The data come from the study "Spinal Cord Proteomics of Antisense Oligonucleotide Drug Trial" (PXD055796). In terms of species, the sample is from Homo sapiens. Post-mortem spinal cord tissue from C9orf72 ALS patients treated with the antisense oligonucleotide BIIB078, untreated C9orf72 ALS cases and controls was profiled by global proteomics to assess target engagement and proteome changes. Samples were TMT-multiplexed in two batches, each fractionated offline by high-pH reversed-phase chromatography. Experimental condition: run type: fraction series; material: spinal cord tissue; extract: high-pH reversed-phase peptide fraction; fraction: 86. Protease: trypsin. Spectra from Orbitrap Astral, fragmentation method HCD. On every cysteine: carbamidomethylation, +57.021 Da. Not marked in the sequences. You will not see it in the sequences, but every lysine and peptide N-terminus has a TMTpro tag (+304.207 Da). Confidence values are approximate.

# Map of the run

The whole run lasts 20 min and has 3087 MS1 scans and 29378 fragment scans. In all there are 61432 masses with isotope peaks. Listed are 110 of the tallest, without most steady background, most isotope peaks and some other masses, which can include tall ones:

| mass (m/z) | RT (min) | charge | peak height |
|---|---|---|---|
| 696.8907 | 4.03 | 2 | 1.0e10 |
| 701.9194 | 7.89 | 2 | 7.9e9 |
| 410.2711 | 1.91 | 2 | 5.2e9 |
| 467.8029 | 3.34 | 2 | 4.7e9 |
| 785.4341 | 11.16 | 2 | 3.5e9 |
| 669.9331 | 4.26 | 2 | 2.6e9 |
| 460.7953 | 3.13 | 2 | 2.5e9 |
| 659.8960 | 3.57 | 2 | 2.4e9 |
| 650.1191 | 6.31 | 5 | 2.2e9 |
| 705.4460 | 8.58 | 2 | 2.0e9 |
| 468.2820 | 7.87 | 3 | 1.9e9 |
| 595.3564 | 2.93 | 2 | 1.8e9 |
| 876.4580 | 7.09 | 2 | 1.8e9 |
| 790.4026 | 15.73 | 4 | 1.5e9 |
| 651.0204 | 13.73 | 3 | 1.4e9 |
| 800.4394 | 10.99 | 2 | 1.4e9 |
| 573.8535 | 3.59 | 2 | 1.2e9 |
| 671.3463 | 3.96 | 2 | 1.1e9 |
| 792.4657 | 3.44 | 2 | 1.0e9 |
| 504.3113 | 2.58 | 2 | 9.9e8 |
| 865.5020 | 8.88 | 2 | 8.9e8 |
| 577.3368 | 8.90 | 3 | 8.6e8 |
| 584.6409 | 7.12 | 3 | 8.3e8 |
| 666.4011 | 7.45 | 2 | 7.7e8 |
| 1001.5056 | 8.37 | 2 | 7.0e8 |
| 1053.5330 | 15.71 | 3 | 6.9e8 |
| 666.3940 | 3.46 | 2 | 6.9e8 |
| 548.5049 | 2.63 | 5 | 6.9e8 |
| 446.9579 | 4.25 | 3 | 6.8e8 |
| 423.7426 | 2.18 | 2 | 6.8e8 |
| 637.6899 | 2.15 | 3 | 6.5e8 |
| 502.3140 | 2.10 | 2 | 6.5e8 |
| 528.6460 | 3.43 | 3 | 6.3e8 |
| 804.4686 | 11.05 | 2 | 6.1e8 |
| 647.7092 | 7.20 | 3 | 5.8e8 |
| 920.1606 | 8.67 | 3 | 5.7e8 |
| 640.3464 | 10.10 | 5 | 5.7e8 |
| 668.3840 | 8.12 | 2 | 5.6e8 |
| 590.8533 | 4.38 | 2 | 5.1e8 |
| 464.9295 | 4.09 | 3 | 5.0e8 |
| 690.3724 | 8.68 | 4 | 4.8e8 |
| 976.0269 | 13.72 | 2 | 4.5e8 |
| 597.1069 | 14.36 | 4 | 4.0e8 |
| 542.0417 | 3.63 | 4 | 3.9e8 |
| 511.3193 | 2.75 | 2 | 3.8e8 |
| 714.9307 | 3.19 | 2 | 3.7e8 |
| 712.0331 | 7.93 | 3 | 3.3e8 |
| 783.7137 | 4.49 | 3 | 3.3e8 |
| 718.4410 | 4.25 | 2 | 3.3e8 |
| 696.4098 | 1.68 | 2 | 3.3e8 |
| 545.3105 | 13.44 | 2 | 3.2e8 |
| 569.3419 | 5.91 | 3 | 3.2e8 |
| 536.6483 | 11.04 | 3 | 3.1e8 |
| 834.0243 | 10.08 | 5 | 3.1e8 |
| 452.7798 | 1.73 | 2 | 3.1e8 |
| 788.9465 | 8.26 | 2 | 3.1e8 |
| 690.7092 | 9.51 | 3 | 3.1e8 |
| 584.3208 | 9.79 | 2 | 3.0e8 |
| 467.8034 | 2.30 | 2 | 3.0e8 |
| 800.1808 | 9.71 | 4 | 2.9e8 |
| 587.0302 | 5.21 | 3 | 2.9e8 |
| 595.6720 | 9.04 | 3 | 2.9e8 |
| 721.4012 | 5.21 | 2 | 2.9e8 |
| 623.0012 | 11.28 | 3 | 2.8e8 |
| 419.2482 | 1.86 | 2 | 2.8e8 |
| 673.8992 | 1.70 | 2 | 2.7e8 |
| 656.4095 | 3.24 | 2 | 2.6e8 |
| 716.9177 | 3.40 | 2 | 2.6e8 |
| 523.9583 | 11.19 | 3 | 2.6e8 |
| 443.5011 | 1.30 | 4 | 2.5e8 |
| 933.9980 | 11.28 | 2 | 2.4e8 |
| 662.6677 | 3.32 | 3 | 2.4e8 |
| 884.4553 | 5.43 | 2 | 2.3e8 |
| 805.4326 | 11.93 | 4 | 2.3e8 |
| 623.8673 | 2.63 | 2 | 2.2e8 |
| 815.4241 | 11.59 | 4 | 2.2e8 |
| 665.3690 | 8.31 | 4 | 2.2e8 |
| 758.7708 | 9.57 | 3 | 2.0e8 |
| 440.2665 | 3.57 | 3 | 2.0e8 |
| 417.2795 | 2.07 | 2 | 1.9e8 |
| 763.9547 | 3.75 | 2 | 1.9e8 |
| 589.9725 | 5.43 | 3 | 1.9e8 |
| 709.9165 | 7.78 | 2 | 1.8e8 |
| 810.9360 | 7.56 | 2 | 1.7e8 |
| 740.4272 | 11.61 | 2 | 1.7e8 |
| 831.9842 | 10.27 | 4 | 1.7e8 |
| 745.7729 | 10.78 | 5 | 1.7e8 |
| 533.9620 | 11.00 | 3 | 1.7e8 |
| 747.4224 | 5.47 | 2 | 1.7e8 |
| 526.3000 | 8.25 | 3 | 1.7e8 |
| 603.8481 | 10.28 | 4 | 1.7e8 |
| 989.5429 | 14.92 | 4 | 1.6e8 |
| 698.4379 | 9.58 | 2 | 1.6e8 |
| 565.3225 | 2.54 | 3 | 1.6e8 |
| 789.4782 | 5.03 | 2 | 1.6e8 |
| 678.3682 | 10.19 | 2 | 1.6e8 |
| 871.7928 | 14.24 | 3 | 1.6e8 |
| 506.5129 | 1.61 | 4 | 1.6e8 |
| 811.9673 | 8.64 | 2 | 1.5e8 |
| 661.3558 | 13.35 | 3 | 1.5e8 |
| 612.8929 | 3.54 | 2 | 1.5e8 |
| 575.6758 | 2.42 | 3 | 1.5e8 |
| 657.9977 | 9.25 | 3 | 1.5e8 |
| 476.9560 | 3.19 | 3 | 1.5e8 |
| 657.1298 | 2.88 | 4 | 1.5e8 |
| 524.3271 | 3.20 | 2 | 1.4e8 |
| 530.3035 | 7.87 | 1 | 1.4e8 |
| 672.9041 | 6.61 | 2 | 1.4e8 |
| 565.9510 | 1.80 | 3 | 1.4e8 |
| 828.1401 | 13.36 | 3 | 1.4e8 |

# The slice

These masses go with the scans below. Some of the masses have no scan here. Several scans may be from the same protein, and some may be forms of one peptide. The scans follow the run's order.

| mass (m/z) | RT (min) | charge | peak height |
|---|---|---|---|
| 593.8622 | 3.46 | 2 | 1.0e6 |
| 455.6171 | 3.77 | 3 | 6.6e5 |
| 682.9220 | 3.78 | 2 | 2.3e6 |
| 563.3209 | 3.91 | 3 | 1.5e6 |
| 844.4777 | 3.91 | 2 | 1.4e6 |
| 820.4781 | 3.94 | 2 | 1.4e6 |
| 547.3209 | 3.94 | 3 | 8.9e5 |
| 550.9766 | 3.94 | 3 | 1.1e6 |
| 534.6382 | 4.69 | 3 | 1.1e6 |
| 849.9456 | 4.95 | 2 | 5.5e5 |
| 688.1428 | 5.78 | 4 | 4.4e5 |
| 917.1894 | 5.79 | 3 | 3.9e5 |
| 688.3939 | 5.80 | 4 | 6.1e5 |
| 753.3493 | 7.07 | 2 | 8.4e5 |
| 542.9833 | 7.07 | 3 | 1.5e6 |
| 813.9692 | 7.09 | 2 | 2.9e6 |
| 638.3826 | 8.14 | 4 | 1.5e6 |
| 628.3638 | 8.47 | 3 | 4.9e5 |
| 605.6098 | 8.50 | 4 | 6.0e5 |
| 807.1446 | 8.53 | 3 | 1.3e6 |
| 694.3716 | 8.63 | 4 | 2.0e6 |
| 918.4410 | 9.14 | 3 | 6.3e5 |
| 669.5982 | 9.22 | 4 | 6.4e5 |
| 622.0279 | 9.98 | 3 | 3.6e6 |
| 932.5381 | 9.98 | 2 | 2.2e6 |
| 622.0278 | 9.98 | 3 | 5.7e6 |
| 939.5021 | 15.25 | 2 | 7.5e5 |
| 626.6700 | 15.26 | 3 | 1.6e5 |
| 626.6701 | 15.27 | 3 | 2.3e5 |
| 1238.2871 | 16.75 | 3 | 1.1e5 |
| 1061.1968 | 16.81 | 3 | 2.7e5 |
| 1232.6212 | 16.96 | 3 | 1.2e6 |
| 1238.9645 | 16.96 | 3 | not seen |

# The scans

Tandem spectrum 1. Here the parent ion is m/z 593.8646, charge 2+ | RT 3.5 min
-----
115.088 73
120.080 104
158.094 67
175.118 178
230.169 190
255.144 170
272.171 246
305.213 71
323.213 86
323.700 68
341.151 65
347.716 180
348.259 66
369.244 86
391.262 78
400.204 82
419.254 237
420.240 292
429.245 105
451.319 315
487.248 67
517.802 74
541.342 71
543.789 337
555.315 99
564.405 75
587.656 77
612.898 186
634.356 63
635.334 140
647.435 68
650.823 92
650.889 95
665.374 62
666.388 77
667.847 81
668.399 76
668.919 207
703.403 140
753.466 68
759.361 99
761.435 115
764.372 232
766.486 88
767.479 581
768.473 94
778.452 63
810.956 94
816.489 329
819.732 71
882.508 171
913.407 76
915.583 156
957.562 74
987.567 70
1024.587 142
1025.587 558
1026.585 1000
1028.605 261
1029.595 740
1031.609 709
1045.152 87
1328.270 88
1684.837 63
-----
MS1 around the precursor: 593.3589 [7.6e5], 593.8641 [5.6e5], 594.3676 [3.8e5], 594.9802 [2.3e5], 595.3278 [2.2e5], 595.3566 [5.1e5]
Match: NVQGIVPR (0.90)
Protein: Phosphatidylcholine:ceramide cholinephosphotransferase 1 (SGMS1, Q86VZ5)
Annotation:
- 175.118: y1
- 272.171: y2
- 541.342: y5
- 768.473: y7
- 419.254: b1
- 703.403: b4
- 816.489: b5
- 158.094: y1-NH3
- 255.144: y2-NH3
- 391.262: a1
- 305.213: cleaved tag

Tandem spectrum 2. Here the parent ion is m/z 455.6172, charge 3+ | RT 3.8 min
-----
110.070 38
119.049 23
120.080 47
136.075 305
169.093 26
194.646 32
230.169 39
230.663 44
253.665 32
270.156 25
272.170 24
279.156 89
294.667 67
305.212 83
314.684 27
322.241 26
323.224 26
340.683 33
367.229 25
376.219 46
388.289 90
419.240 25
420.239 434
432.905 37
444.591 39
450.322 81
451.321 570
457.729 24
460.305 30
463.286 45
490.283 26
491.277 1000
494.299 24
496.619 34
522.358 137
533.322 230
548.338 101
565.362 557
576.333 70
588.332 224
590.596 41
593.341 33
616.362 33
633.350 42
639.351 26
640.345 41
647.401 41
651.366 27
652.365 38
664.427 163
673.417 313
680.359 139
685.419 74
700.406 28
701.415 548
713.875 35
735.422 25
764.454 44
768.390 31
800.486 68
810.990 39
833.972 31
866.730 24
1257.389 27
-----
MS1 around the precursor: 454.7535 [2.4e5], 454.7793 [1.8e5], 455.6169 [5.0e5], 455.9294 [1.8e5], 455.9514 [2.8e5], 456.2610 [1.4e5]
Match: DAPIVNK (0.99)
Protein: Fibronectin (FN1, P02751)
Annotation:
- 451.321: y1
- 565.362: y2
- 664.427: y3
- 420.239: b1
- 491.277: b2
- 588.332: b3
- 701.415: b4
- 800.486: b5
- 548.338: y2-NH3
- 647.401: y3-NH3
- 463.286: a2
- 673.417: a4
- 305.212: cleaved tag

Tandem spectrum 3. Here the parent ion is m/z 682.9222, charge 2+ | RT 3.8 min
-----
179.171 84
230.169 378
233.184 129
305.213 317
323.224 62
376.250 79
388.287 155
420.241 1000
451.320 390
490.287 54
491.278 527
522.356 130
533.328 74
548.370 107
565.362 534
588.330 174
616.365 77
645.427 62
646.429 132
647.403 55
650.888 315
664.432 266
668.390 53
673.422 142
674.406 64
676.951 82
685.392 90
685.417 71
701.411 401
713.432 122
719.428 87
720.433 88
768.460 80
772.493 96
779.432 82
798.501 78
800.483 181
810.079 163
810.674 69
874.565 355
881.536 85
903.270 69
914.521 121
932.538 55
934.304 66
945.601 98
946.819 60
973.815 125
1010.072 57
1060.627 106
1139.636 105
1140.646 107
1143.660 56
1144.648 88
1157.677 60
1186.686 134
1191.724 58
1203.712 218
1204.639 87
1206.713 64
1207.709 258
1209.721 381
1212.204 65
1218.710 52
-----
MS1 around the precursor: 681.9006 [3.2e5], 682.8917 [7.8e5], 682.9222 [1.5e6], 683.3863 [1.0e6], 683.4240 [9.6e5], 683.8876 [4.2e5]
The same neutral mass as scan 2, in a different charge state and at about the same time. Shared peaks include that scan's b1, b2, b3, b4, b5, y1, y2 and y3.
Match: DAPIVNK (0.99)
Protein: Fibronectin (FN1, P02751)
Annotation:
- 451.320: y1
- 565.362: y2
- 664.432: y3
- 874.565: y5
- 945.601: y6
- 420.241: b1
- 491.278: b2
- 588.330: b3
- 701.411: b4
- 800.483: b5
- 914.521: b6
- 647.403: y3-NH3
- 673.422: a4
- 772.493: a5
- 674.406: parent-NH3(2+)
- 305.213: cleaved tag

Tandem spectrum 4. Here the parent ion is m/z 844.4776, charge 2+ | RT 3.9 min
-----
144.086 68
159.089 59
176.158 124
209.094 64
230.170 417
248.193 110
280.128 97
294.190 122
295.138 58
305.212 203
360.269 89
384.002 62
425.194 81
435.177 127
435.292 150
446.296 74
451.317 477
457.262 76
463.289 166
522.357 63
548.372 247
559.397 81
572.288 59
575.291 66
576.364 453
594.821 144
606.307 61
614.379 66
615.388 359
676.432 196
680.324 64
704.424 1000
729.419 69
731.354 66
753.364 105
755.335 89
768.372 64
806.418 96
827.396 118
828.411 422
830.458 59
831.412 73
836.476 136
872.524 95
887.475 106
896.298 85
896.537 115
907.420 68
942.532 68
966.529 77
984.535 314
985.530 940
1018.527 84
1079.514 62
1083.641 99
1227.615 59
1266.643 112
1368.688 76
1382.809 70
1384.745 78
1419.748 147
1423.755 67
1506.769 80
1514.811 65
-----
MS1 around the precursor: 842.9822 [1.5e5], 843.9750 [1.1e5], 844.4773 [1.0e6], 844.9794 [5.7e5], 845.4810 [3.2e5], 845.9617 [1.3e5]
Match: TGLQPGTDYK (0.99)
Protein: Fibronectin (FN1, P02751)
Annotation:
- 451.317: y1
- 614.379: y2
- 729.419: y3
- 830.458: y4
- 887.475: y5
- 984.535: y6
- 463.289: b2
- 576.364: b3
- 704.424: b4
- 966.529: y6-H2O
- 942.532: b7-NH3
- 435.292: a2
- 548.372: a3
- 676.432: a4
- 305.212: cleaved tag

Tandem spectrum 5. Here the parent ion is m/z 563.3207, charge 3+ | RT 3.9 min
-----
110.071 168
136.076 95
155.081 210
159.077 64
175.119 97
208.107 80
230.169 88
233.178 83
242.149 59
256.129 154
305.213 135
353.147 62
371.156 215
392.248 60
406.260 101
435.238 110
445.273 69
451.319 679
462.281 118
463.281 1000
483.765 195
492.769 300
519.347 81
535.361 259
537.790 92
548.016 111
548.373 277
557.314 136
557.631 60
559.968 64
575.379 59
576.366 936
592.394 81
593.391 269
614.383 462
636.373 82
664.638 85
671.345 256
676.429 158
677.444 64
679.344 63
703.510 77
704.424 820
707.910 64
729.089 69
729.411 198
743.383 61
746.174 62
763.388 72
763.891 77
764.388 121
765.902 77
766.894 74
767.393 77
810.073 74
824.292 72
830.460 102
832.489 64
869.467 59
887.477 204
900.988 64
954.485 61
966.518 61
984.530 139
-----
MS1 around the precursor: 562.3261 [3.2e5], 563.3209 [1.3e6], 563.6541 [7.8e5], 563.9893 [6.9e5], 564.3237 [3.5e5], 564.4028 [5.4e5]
Same neutral mass as scan 4, in a different charge state and at about the same time. Recurring here: that scan's b3, b4, y1, y2, y3, y4, y5 and y6.
Match: TGLQPGTDYK (0.99)
Protein: Fibronectin (FN1, P02751)
Annotation:
- 451.319: y1
- 614.383: y2
- 729.411: y3
- 830.460: y4
- 887.477: y5
- 984.530: y6
- 492.769: y6(2+)
- 406.260: b1
- 463.281: b2
- 576.366: b3
- 704.424: b4
- 869.467: y5-H2O
- 435.238: y5-H2O(2+)
- 966.518: y6-H2O
- 483.765: y6-H2O(2+)
- 445.273: b2-H2O
- 548.373: a3
- 676.429: a4
- 557.314: parent-H2O(3+)
- 155.081: internal-PG
- 159.077: internal-GT
- 242.149: internal-LQ
- 256.129: internal-PGT
- 371.156: internal-PGTD
- 136.076: imm(Y)
- 305.213: cleaved tag

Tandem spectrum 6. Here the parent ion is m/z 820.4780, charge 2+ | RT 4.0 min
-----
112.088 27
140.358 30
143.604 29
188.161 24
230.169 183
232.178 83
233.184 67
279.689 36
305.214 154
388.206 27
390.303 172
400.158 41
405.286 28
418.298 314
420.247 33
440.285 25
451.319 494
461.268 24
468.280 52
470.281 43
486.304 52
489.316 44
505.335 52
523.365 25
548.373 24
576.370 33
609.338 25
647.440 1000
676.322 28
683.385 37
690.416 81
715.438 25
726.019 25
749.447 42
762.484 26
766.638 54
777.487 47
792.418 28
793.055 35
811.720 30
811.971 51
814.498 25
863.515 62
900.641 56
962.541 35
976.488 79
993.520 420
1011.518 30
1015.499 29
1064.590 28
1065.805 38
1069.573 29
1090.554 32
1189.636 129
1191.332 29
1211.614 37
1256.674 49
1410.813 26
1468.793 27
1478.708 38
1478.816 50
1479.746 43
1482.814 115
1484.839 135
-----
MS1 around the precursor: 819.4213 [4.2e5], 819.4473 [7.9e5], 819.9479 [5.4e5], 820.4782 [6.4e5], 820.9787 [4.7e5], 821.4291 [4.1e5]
Match: ISANSTDPVK (0.99)
Protein: Low affinity immunoglobulin gamma Fc region receptor II-c (FCGR2C, P31995) (or a close relative)
Annotation:
- 451.319: y1
- 647.440: y3
- 863.515: y5
- 1064.590: y7
- 418.298: b1
- 505.335: b2
- 576.370: b3
- 690.416: b4
- 993.520: b7
- 1189.636: b9
- 976.488: b7-NH3
- 390.303: a1
- 548.373: a3
- 811.971: parent-NH3(2+)
- 305.214: cleaved tag

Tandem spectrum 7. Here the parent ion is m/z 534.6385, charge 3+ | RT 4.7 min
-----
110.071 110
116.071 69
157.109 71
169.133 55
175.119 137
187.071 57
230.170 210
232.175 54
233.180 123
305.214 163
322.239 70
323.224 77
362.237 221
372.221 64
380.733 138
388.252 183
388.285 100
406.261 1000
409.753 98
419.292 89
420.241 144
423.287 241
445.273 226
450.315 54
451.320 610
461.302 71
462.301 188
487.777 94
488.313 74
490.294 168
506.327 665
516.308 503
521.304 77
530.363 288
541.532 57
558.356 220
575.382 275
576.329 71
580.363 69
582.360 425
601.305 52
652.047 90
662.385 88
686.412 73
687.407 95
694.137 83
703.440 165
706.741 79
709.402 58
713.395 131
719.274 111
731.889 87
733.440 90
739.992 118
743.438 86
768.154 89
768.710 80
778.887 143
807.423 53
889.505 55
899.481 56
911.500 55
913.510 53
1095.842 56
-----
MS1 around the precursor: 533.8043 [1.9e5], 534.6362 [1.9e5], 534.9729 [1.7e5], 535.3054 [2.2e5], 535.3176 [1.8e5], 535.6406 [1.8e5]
Match: not identified

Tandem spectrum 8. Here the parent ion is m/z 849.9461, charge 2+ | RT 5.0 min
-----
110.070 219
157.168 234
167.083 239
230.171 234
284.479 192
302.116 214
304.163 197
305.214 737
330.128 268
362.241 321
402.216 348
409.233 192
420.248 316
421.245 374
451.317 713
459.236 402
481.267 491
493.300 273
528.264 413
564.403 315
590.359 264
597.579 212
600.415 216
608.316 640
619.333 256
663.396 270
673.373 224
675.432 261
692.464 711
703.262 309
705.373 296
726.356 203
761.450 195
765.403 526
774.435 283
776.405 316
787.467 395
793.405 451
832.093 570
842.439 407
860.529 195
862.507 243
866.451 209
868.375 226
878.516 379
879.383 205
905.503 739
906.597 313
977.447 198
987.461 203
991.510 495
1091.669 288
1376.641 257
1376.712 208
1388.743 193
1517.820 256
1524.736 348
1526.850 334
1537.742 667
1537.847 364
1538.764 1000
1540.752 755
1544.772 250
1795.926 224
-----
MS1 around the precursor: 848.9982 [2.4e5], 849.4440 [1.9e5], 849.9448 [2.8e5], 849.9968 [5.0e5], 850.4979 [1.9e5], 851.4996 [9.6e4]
Match: GQQSAFAGATGPFR (0.60)
Protein: E3 ubiquitin-protein ligase RNF34 (RNF34, Q969K3), if the peptide is right
Annotation:
- 776.405: y8
- 362.241: b1
- 705.373: b4
- 402.216: y3-NH3
- 459.236: y4-NH3
- 590.359: a3
- 305.214: cleaved tag

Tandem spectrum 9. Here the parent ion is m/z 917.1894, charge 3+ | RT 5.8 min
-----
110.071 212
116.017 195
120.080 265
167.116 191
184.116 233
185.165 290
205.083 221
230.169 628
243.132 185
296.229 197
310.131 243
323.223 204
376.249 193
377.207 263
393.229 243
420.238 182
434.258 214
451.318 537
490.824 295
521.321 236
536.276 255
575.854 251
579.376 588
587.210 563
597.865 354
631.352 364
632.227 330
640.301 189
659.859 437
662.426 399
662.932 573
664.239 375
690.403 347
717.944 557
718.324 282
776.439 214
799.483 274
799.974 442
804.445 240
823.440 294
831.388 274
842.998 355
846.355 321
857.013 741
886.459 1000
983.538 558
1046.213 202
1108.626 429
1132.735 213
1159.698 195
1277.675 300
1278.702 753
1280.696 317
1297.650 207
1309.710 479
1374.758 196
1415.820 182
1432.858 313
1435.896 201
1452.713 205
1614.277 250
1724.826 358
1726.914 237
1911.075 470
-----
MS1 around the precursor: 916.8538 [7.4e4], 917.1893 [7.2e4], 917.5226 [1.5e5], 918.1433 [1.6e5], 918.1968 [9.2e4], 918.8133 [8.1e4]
Match: KVEQTIQYNSELEQK (0.90)
Protein: GRIP and coiled-coil domain-containing protein 2 (GCC2, Q8IWJ2)
Annotation:
- 451.318: y1
- 579.376: y2
- 597.865: b5(2+)
- 1435.896: b7
- 799.974: b8(2+)
- 690.403: y3-H2O
- 1297.650: y8-NH3
- 1911.075: b11-H2O

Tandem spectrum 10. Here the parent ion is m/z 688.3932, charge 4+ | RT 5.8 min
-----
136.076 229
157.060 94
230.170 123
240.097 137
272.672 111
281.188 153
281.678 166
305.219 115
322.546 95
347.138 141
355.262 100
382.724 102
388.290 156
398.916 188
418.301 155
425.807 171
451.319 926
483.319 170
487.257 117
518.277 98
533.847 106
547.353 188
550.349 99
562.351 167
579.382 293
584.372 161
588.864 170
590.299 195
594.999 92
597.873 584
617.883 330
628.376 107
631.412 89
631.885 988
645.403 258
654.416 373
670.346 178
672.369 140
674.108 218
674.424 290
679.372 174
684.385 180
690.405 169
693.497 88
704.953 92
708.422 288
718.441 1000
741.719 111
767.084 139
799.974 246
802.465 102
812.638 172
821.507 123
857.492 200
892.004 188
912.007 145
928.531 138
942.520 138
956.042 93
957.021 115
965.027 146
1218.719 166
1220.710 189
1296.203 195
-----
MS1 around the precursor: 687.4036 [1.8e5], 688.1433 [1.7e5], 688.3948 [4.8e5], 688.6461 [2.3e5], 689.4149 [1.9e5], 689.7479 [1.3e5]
Match: KVEQTIQYNSELEQK as its M+1 isotope (0.98)
Protein: GRIP and coiled-coil domain-containing protein 2 (GCC2, Q8IWJ2)
Annotation:
- 451.319: y1
- 579.382: y2
- 708.422: y3
- 821.507: y4
- 483.319: b3(2+)
- 547.353: b4(2+)
- 597.873: b5(2+)
- 654.416: b6(2+)
- 718.441: b7(2+)
- 799.974: b8(2+)
- 965.027: b11(2+)
- 562.351: y2-NH3
- 281.678: y2-NH3(2+)
- 690.405: y3-H2O
- 588.864: b5-H2O(2+)
- 645.403: b6-H2O(2+)
- 892.004: b10-NH3(2+)
- 956.042: b11-H2O(2+)
- 136.076: imm(Y)

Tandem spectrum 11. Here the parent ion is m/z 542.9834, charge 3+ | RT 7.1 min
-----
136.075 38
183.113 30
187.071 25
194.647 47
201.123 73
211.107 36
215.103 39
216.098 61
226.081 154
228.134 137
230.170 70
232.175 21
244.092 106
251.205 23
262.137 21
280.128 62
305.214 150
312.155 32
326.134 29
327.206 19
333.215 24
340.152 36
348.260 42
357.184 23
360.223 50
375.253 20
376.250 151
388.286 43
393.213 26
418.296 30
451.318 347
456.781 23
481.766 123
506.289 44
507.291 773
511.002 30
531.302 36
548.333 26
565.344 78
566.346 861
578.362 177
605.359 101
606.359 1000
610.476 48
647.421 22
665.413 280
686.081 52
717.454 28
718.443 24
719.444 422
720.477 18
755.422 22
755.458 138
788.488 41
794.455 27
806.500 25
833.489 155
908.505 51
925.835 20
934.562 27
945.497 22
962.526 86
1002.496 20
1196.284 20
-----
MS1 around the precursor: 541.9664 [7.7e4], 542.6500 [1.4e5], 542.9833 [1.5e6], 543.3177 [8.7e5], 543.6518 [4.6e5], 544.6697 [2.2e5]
Match: AMVLNEVDK (0.99)
Protein: Oxysterol-binding protein-related protein 1 (OSBPL1A, Q9BXW6)
Annotation:
- 451.318: y1
- 566.346: y2
- 665.413: y3
- 333.215: y3(2+)
- 794.455: y4
- 908.505: y5
- 376.250: b1
- 507.291: b2
- 606.359: b3
- 719.444: b4
- 833.489: b5
- 962.526: b6
- 548.333: y2-H2O
- 945.497: b6-NH3
- 348.260: a1
- 578.362: a3
- 215.103: internal-VD
- 216.098: internal-NE-CO
- 226.081: internal-NE-H2O
- 228.134: internal-LN
- 244.092: internal-NE
- 305.214: cleaved tag

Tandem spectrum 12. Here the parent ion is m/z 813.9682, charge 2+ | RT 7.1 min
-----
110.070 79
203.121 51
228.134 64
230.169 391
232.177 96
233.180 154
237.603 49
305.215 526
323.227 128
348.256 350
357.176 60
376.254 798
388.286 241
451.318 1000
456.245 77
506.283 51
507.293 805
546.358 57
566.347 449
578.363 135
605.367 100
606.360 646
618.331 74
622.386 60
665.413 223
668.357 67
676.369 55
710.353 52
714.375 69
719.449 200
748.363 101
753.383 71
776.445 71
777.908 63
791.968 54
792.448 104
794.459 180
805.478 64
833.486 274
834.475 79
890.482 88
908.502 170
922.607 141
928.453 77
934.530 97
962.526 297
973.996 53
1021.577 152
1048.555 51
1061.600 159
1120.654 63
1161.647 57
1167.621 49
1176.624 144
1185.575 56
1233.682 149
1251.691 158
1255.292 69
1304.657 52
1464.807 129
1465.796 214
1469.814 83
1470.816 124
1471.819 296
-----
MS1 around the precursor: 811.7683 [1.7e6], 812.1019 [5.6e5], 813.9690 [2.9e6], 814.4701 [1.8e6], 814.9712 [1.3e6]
Same neutral mass as scan 11, at another charge and at about the same time. Shared peaks include scan 11's b4, b5, b6, y1, y2, y3, y4 and y5.
Match: AMVLNEVDK (0.99)
Protein: Oxysterol-binding protein-related protein 1 (OSBPL1A, Q9BXW6)
Annotation:
- 451.318: y1
- 566.347: y2
- 665.413: y3
- 794.459: y4
- 908.502: y5
- 1021.577: y6
- 1120.654: y7
- 1251.691: y8
- 376.254: b1
- 507.293: b2
- 606.360: b3
- 719.449: b4
- 833.486: b5
- 962.526: b6
- 1061.600: b7
- 1176.624: b8
- 776.445: y4-H2O
- 890.482: y5-H2O
- 1233.682: y8-H2O
- 348.256: a1
- 578.363: a3
- 934.530: a6
- 228.134: internal-LN
- 357.176: internal-LNE
- 456.245: internal-VLNE
- 305.215: cleaved tag

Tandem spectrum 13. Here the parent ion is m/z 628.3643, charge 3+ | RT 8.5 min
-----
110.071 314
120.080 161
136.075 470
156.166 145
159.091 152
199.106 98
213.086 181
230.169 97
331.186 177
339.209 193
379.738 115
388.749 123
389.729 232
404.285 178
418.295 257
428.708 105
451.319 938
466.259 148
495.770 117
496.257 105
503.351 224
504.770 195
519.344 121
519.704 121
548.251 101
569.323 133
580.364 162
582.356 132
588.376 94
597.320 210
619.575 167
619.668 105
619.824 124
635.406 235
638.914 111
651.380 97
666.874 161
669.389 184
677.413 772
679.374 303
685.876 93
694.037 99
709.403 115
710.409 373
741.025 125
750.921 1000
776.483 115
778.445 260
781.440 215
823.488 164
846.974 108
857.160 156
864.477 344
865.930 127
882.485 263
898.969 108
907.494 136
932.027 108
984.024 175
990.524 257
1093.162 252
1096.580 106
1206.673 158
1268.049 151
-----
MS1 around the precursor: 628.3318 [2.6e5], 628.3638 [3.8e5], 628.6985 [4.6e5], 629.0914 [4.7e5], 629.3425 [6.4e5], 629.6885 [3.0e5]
Match: ITCVETVVPEK (0.99)
Protein: Tyrosine-protein kinase BTK (BTK, Q06187)
Annotation:
- 451.319: y1
- 580.364: y2
- 677.413: y3
- 339.209: y3(2+)
- 776.483: y4
- 388.749: y4(2+)
- 418.295: b1
- 519.344: b2
- 679.374: b3
- 778.445: b4
- 907.494: b5
- 1206.673: b8
- 379.738: y4-H2O(2+)
- 990.524: b6-H2O
- 651.380: a3

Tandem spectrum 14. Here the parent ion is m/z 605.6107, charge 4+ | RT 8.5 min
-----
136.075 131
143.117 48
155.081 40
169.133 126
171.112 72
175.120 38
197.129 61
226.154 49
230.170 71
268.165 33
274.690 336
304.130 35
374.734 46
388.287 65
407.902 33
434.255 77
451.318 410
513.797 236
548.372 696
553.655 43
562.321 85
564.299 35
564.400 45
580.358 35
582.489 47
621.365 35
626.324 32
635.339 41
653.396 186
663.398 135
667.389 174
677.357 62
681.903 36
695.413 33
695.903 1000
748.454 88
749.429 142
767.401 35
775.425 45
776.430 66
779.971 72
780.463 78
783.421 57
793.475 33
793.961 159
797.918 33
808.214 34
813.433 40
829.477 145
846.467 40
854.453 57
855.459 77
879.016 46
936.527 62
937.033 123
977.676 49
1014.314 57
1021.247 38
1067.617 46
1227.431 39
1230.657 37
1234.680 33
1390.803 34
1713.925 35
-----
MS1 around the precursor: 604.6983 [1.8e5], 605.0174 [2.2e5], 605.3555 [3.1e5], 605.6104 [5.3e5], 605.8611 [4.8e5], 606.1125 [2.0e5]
Match: EPERPLPPLGPVAVDPK (0.99)
Protein: UPF0235 protein C15orf40 (C15orf40, Q8WUR7)
Annotation:
- 451.318: y1
- 548.372: y2
- 274.690: y2(2+)
- 663.398: y3
- 434.255: b1
- 513.797: b6(2+)
- 562.321: b7(2+)
- 667.389: b9(2+)
- 1390.803: b10
- 695.903: b10(2+)
- 793.961: b12(2+)
- 829.477: b13(2+)
- 879.016: b14(2+)
- 936.527: b15(2+)
- 793.475: y13-H2O(2+)
- 143.117: internal-LG-CO
- 155.081: internal-GP
- 169.133: internal-PV-CO
- 171.112: internal-LG
- 197.129: internal-PV
- 268.165: internal-PLG
- 937.033: b15(2+)+i

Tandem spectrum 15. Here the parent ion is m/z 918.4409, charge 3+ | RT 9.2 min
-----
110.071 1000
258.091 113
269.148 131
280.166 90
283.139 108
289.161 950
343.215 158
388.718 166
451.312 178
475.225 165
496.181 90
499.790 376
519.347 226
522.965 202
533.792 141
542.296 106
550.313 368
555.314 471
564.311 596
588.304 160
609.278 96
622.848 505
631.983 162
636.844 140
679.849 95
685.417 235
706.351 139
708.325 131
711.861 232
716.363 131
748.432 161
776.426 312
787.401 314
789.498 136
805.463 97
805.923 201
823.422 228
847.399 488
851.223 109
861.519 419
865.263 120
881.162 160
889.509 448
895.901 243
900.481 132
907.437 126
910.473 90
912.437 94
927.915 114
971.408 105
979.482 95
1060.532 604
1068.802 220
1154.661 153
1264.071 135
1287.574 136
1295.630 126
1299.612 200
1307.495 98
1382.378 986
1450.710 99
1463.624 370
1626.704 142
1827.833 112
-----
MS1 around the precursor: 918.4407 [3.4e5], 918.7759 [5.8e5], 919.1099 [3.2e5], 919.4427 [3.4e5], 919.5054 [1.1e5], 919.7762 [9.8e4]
Match: TLPCLHTYCQDCLAQLADGGR (0.99)
Protein: E3 ubiquitin-protein ligase TRIM56 (TRIM56, Q9BRZ2)
Annotation:
- 289.161: y3
- 475.225: y5
- 588.304: y6
- 716.363: y7
- 787.401: y8
- 900.481: y9
- 1060.532: y10
- 1463.624: y13
- 1626.704: y14
- 519.347: b2
- 776.426: b4
- 889.509: b5
- 564.311: b7(2+)
- 1450.710: b9
- 847.399: b11(2+)
- 555.314: b7-H2O(2+)
- 636.844: b8-H2O(2+)
- 748.432: a4
- 861.519: a5
- 912.437: parent-H2O(3+)
- 258.091: internal-PC
- 609.278: internal-PCLHT
- 110.071: imm(H)

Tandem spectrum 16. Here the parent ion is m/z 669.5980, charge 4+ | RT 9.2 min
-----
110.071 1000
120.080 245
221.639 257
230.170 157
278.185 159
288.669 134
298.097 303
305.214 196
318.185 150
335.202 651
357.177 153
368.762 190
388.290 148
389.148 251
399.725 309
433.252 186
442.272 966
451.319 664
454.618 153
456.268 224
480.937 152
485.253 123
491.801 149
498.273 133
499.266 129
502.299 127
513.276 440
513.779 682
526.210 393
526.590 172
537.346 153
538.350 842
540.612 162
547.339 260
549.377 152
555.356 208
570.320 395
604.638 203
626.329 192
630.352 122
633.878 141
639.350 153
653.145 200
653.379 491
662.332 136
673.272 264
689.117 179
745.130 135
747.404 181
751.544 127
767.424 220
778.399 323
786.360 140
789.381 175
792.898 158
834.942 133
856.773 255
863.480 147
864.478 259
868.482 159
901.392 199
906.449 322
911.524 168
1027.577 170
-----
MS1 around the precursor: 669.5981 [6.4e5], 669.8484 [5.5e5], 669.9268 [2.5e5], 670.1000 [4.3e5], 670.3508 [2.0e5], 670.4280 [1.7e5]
Match: HLNEIDLFHCIDPNDSK (0.99)
Protein: Prostaglandin E synthase 3 (PTGES3, Q15185)
Annotation:
- 451.319: y1
- 538.350: y2
- 653.379: y3
- 767.424: y4
- 864.478: y5
- 442.272: b1
- 221.639: b1(2+)
- 555.356: b2
- 278.185: b2(2+)
- 335.202: b3(2+)
- 399.725: b4(2+)
- 911.524: b5
- 456.268: b5(2+)
- 513.779: b6(2+)
- 570.320: b7(2+)
- 906.449: b12(2+)
- 604.638: b12(3+)
- 318.185: y3-H2O(2+)
- 537.346: b2-H2O
- 298.097: internal-HC
- 357.177: internal-LNE
- 389.148: internal-CID
- 526.210: internal-HCID
- 110.071: imm(H)
- 120.080: imm(F)
- 305.214: cleaved tag

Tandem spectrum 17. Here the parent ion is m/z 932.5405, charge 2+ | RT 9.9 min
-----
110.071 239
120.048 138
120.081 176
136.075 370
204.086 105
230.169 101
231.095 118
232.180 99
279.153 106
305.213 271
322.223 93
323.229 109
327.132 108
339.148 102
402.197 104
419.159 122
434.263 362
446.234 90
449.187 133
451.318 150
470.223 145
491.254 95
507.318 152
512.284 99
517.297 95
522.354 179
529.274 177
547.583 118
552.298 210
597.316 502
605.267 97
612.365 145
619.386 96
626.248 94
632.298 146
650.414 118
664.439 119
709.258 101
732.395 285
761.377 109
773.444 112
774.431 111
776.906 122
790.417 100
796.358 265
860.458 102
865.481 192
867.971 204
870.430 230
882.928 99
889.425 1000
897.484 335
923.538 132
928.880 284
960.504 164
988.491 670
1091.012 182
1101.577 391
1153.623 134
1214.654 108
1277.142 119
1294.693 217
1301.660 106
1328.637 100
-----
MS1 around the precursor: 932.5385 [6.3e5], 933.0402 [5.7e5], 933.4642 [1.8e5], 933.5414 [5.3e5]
Match: EYYEVIIQAK (0.99)
Protein: Cadherin-20 (CDH20, Q9HBT6)
Annotation:
- 451.318: y1
- 522.354: y2
- 650.414: y3
- 597.316: b2
- 889.425: b4
- 988.491: b5
- 1101.577: b6
- 1214.654: b7
- 732.395: a3
- 923.538: parent-H2O(2+)
- 136.075: imm(Y)
- 305.213: cleaved tag

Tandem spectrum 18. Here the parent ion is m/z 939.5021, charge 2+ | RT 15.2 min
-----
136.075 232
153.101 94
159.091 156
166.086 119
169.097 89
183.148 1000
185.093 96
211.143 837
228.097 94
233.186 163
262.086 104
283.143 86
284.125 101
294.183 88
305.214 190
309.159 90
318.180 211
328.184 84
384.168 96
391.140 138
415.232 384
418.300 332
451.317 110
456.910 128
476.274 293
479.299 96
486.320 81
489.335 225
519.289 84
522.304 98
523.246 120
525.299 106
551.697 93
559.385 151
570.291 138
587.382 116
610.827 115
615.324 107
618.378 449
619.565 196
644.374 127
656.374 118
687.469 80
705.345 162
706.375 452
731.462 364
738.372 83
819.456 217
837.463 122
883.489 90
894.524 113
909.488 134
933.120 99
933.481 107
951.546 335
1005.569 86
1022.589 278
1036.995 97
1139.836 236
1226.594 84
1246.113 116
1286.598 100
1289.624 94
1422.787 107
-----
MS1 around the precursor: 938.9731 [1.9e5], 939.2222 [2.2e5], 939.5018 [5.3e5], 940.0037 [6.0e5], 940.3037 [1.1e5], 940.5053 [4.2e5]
Match: LAELYGASEGPAPLW (0.99)
Protein: Cadherin-20 (CDH20, Q9HBT6)
Annotation:
- 318.180: y2
- 415.232: y3
- 418.300: b1
- 489.335: b2
- 618.378: b3
- 731.462: b4
- 894.524: b5
- 951.546: b6
- 1022.589: b7
- 284.125: internal-EGP
- 136.075: imm(Y)
- 159.091: imm(W)
- 305.214: cleaved tag

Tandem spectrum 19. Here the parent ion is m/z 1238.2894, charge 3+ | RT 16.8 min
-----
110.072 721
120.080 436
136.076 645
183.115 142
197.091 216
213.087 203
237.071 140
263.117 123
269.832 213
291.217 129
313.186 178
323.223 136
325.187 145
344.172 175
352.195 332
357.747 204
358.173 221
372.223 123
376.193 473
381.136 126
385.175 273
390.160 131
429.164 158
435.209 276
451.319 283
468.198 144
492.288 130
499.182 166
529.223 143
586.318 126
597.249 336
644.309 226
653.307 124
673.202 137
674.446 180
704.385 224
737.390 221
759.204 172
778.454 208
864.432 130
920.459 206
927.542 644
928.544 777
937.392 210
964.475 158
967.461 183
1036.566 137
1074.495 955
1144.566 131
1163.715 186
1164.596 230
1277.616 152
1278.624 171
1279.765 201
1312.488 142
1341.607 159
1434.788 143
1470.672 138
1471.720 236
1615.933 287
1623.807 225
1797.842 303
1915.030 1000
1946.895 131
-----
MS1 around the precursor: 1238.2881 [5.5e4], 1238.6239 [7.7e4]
Match: QM[+15.9949]STSEELDEMPVPDSESVFIIPGSVLLWR as its M+1 isotope (0.35)
Protein: Oxysterol-binding protein-related protein 1 (OSBPL1A, Q9BXW6), if the peptide is right
Annotation:
- 927.542: y8
- 1615.933: y14
- 1915.030: y17
- 1341.607: b9
- 1470.672: b10
- 1797.842: b13
- 344.172: y2-NH3
- 1277.616: b9-CH4SO
- 120.080: imm(F)
- 928.544: y8+i
- 1278.624: b9-CH4SO+i

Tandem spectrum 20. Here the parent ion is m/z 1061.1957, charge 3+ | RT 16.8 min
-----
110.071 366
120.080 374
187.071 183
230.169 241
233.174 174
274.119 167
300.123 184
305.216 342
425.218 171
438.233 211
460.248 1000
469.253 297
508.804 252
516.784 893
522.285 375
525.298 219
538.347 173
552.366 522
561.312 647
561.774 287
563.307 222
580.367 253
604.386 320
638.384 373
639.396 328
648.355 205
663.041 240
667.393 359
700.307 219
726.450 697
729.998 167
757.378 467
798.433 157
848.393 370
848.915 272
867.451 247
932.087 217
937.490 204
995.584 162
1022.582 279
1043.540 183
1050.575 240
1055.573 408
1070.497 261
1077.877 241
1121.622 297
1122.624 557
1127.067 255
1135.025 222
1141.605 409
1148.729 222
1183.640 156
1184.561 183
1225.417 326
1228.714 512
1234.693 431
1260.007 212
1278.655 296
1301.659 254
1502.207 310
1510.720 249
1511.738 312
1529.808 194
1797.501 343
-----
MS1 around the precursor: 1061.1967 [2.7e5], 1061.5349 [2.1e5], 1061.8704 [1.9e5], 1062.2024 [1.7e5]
Match: YGLPDSLAILSEMGEVTDGMMDTK (0.90)
Protein: PAT complex subunit CCDC47 (CCDC47, Q96A33)
Annotation:
- 552.366: y2
- 667.393: y3
- 798.433: y4
- 525.298: b2
- 638.384: b3
- 937.490: b6
- 1050.575: b7
- 1121.622: b8
- 1234.693: b9
- 1184.561: y8-H2O
- 1022.582: a7
- 305.216: cleaved tag

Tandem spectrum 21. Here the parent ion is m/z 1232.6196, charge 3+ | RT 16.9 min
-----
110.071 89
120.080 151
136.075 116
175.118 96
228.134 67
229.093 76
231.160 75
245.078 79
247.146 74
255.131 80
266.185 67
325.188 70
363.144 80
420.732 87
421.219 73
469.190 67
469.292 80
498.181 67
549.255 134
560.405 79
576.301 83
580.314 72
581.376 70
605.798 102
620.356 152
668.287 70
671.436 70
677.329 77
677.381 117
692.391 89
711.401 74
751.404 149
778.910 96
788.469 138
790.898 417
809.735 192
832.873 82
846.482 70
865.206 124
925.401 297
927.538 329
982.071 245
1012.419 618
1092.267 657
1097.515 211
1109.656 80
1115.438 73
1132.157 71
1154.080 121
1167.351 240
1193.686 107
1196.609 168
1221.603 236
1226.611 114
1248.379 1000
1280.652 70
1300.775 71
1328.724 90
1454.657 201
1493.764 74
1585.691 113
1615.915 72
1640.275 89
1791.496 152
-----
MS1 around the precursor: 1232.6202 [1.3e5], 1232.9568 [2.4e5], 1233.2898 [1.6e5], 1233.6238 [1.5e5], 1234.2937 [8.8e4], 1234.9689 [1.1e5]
Match: QMSTSEELDEMPVPDSESVFIIPGSVLLWR (0.60)
Protein: Oxysterol-binding protein-related protein 1 (OSBPL1A, Q9BXW6), if the peptide is right
Annotation:
- 175.118: y1
- 927.538: y8
- 1300.775: y11
- 1615.915: y14
- 1097.515: b7
- 1454.657: b10
- 1585.691: b11
- 1226.611: parent-H2O(3+)
- 120.080: imm(F)

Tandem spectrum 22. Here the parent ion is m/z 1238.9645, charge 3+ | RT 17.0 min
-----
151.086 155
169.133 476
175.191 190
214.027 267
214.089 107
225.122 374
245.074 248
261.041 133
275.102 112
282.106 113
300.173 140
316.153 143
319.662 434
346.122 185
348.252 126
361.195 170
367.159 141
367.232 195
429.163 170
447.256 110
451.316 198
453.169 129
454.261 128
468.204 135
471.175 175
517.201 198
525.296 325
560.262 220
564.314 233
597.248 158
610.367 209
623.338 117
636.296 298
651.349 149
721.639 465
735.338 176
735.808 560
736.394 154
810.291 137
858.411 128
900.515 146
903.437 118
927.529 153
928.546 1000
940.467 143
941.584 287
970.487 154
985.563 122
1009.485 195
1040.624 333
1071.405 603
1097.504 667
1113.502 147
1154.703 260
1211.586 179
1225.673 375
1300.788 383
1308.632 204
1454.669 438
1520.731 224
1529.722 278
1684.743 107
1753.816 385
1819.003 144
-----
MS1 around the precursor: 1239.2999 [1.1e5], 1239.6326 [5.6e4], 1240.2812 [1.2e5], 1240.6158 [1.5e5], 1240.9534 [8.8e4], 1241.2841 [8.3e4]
Match: QMSTSEELDEM[+15.9949]PVPDSESVFIIPGSVLLWR as its M+3 isotope (0.45); else QMSTSEELDEMP[+15.9949]VPDSESVFIIPGSVLLWR as its M+3 isotope (0.15); else QMSTSEELDEMPVP[+15.9949]DSESVFIIPGSVLLWR as its M+3 isotope (0.15)
Protein: Oxysterol-binding protein-related protein 1 (OSBPL1A, Q9BXW6), if the peptide is right
Annotation under the best match:
- 361.195: y2
- 927.529: y8
- 1040.624: y9
- 1300.788: y11
- 564.314: b2
- 651.349: b3
- 1097.504: b7
- 1454.669: b10

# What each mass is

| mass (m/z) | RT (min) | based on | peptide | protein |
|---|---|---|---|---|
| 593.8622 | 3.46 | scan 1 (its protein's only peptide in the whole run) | NVQGIVPR | SGMS1 (rests on one peptide) |
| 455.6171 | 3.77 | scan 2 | DAPIVNK | FN1 |
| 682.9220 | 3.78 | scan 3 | DAPIVNK | FN1 |
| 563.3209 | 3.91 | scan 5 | TGLQPGTDYK | FN1 |
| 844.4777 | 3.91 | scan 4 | TGLQPGTDYK | FN1 |
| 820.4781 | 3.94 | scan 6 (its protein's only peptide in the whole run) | ISANSTDPVK | FCGR2C (or a close relative) (rests on one peptide) |
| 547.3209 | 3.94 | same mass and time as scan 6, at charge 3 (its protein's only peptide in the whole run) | ISANSTDPVK | FCGR2C (or a close relative) (rests on one peptide) |
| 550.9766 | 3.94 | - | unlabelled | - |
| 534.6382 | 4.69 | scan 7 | unlabelled | - |
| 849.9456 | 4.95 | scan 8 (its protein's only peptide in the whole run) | GQQSAFAGATGPFR (uncertain) | RNF34, if the peptide is right (rests on one peptide) |
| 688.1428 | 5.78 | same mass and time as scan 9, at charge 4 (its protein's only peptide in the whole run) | KVEQTIQYNSELEQK | GCC2 (rests on one peptide) |
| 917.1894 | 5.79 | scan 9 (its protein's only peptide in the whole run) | KVEQTIQYNSELEQK | GCC2 (rests on one peptide) |
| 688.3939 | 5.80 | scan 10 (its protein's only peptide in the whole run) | KVEQTIQYNSELEQK as its M+1 isotope | GCC2 (rests on one peptide) |
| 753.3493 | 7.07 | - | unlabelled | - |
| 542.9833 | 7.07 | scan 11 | AMVLNEVDK | OSBPL1A |
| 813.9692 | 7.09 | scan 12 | AMVLNEVDK | OSBPL1A |
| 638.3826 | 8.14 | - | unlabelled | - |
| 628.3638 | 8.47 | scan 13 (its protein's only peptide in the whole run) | ITCVETVVPEK | BTK (rests on one peptide) |
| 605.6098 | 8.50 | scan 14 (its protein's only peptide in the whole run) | EPERPLPPLGPVAVDPK | C15orf40 (rests on one peptide) |
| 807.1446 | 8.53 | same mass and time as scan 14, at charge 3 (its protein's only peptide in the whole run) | EPERPLPPLGPVAVDPK | C15orf40 (rests on one peptide) |
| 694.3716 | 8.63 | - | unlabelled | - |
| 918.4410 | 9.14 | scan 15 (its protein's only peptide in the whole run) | TLPCLHTYCQDCLAQLADGGR | TRIM56 (rests on one peptide) |
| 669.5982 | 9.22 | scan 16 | HLNEIDLFHCIDPNDSK | PTGES3 |
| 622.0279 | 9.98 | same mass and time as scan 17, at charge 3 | EYYEVIIQAK | CDH20 |
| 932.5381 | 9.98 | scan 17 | EYYEVIIQAK | CDH20 |
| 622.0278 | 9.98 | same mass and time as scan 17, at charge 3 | EYYEVIIQAK | CDH20 |
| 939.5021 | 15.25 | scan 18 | LAELYGASEGPAPLW | CDH20 |
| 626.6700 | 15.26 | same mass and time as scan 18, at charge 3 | LAELYGASEGPAPLW | CDH20 |
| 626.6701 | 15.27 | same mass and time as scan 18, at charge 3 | LAELYGASEGPAPLW | CDH20 |
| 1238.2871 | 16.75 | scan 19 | QM[+15.9949]STSEELDEMPVPDSESVFIIPGSVLLWR as its M+1 isotope (only a guess) | OSBPL1A, if the peptide is right |
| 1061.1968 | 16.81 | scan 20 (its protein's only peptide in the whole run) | YGLPDSLAILSEMGEVTDGMMDTK | CCDC47 (rests on one peptide) |
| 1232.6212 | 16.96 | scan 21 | QMSTSEELDEMPVPDSESVFIIPGSVLLWR (uncertain) | OSBPL1A, if the peptide is right |
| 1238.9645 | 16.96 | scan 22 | QMSTSEELDEM[+15.9949]PVPDSESVFIIPGSVLLWR as its M+3 isotope (only a guess) | OSBPL1A, if the peptide is right |

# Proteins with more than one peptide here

- Scans 2, 3, 4 and 5: 2 peptides of Fibronectin (FN1, P02751). These scans cover residues 1163-1169 and 1962-1971 of its 2477 residues.
- Scans 17 and 18: 2 peptides of Cadherin-20 (CDH20, Q9HBT6). These scans cover residues 236-245 and 787-801 of its 801 residues.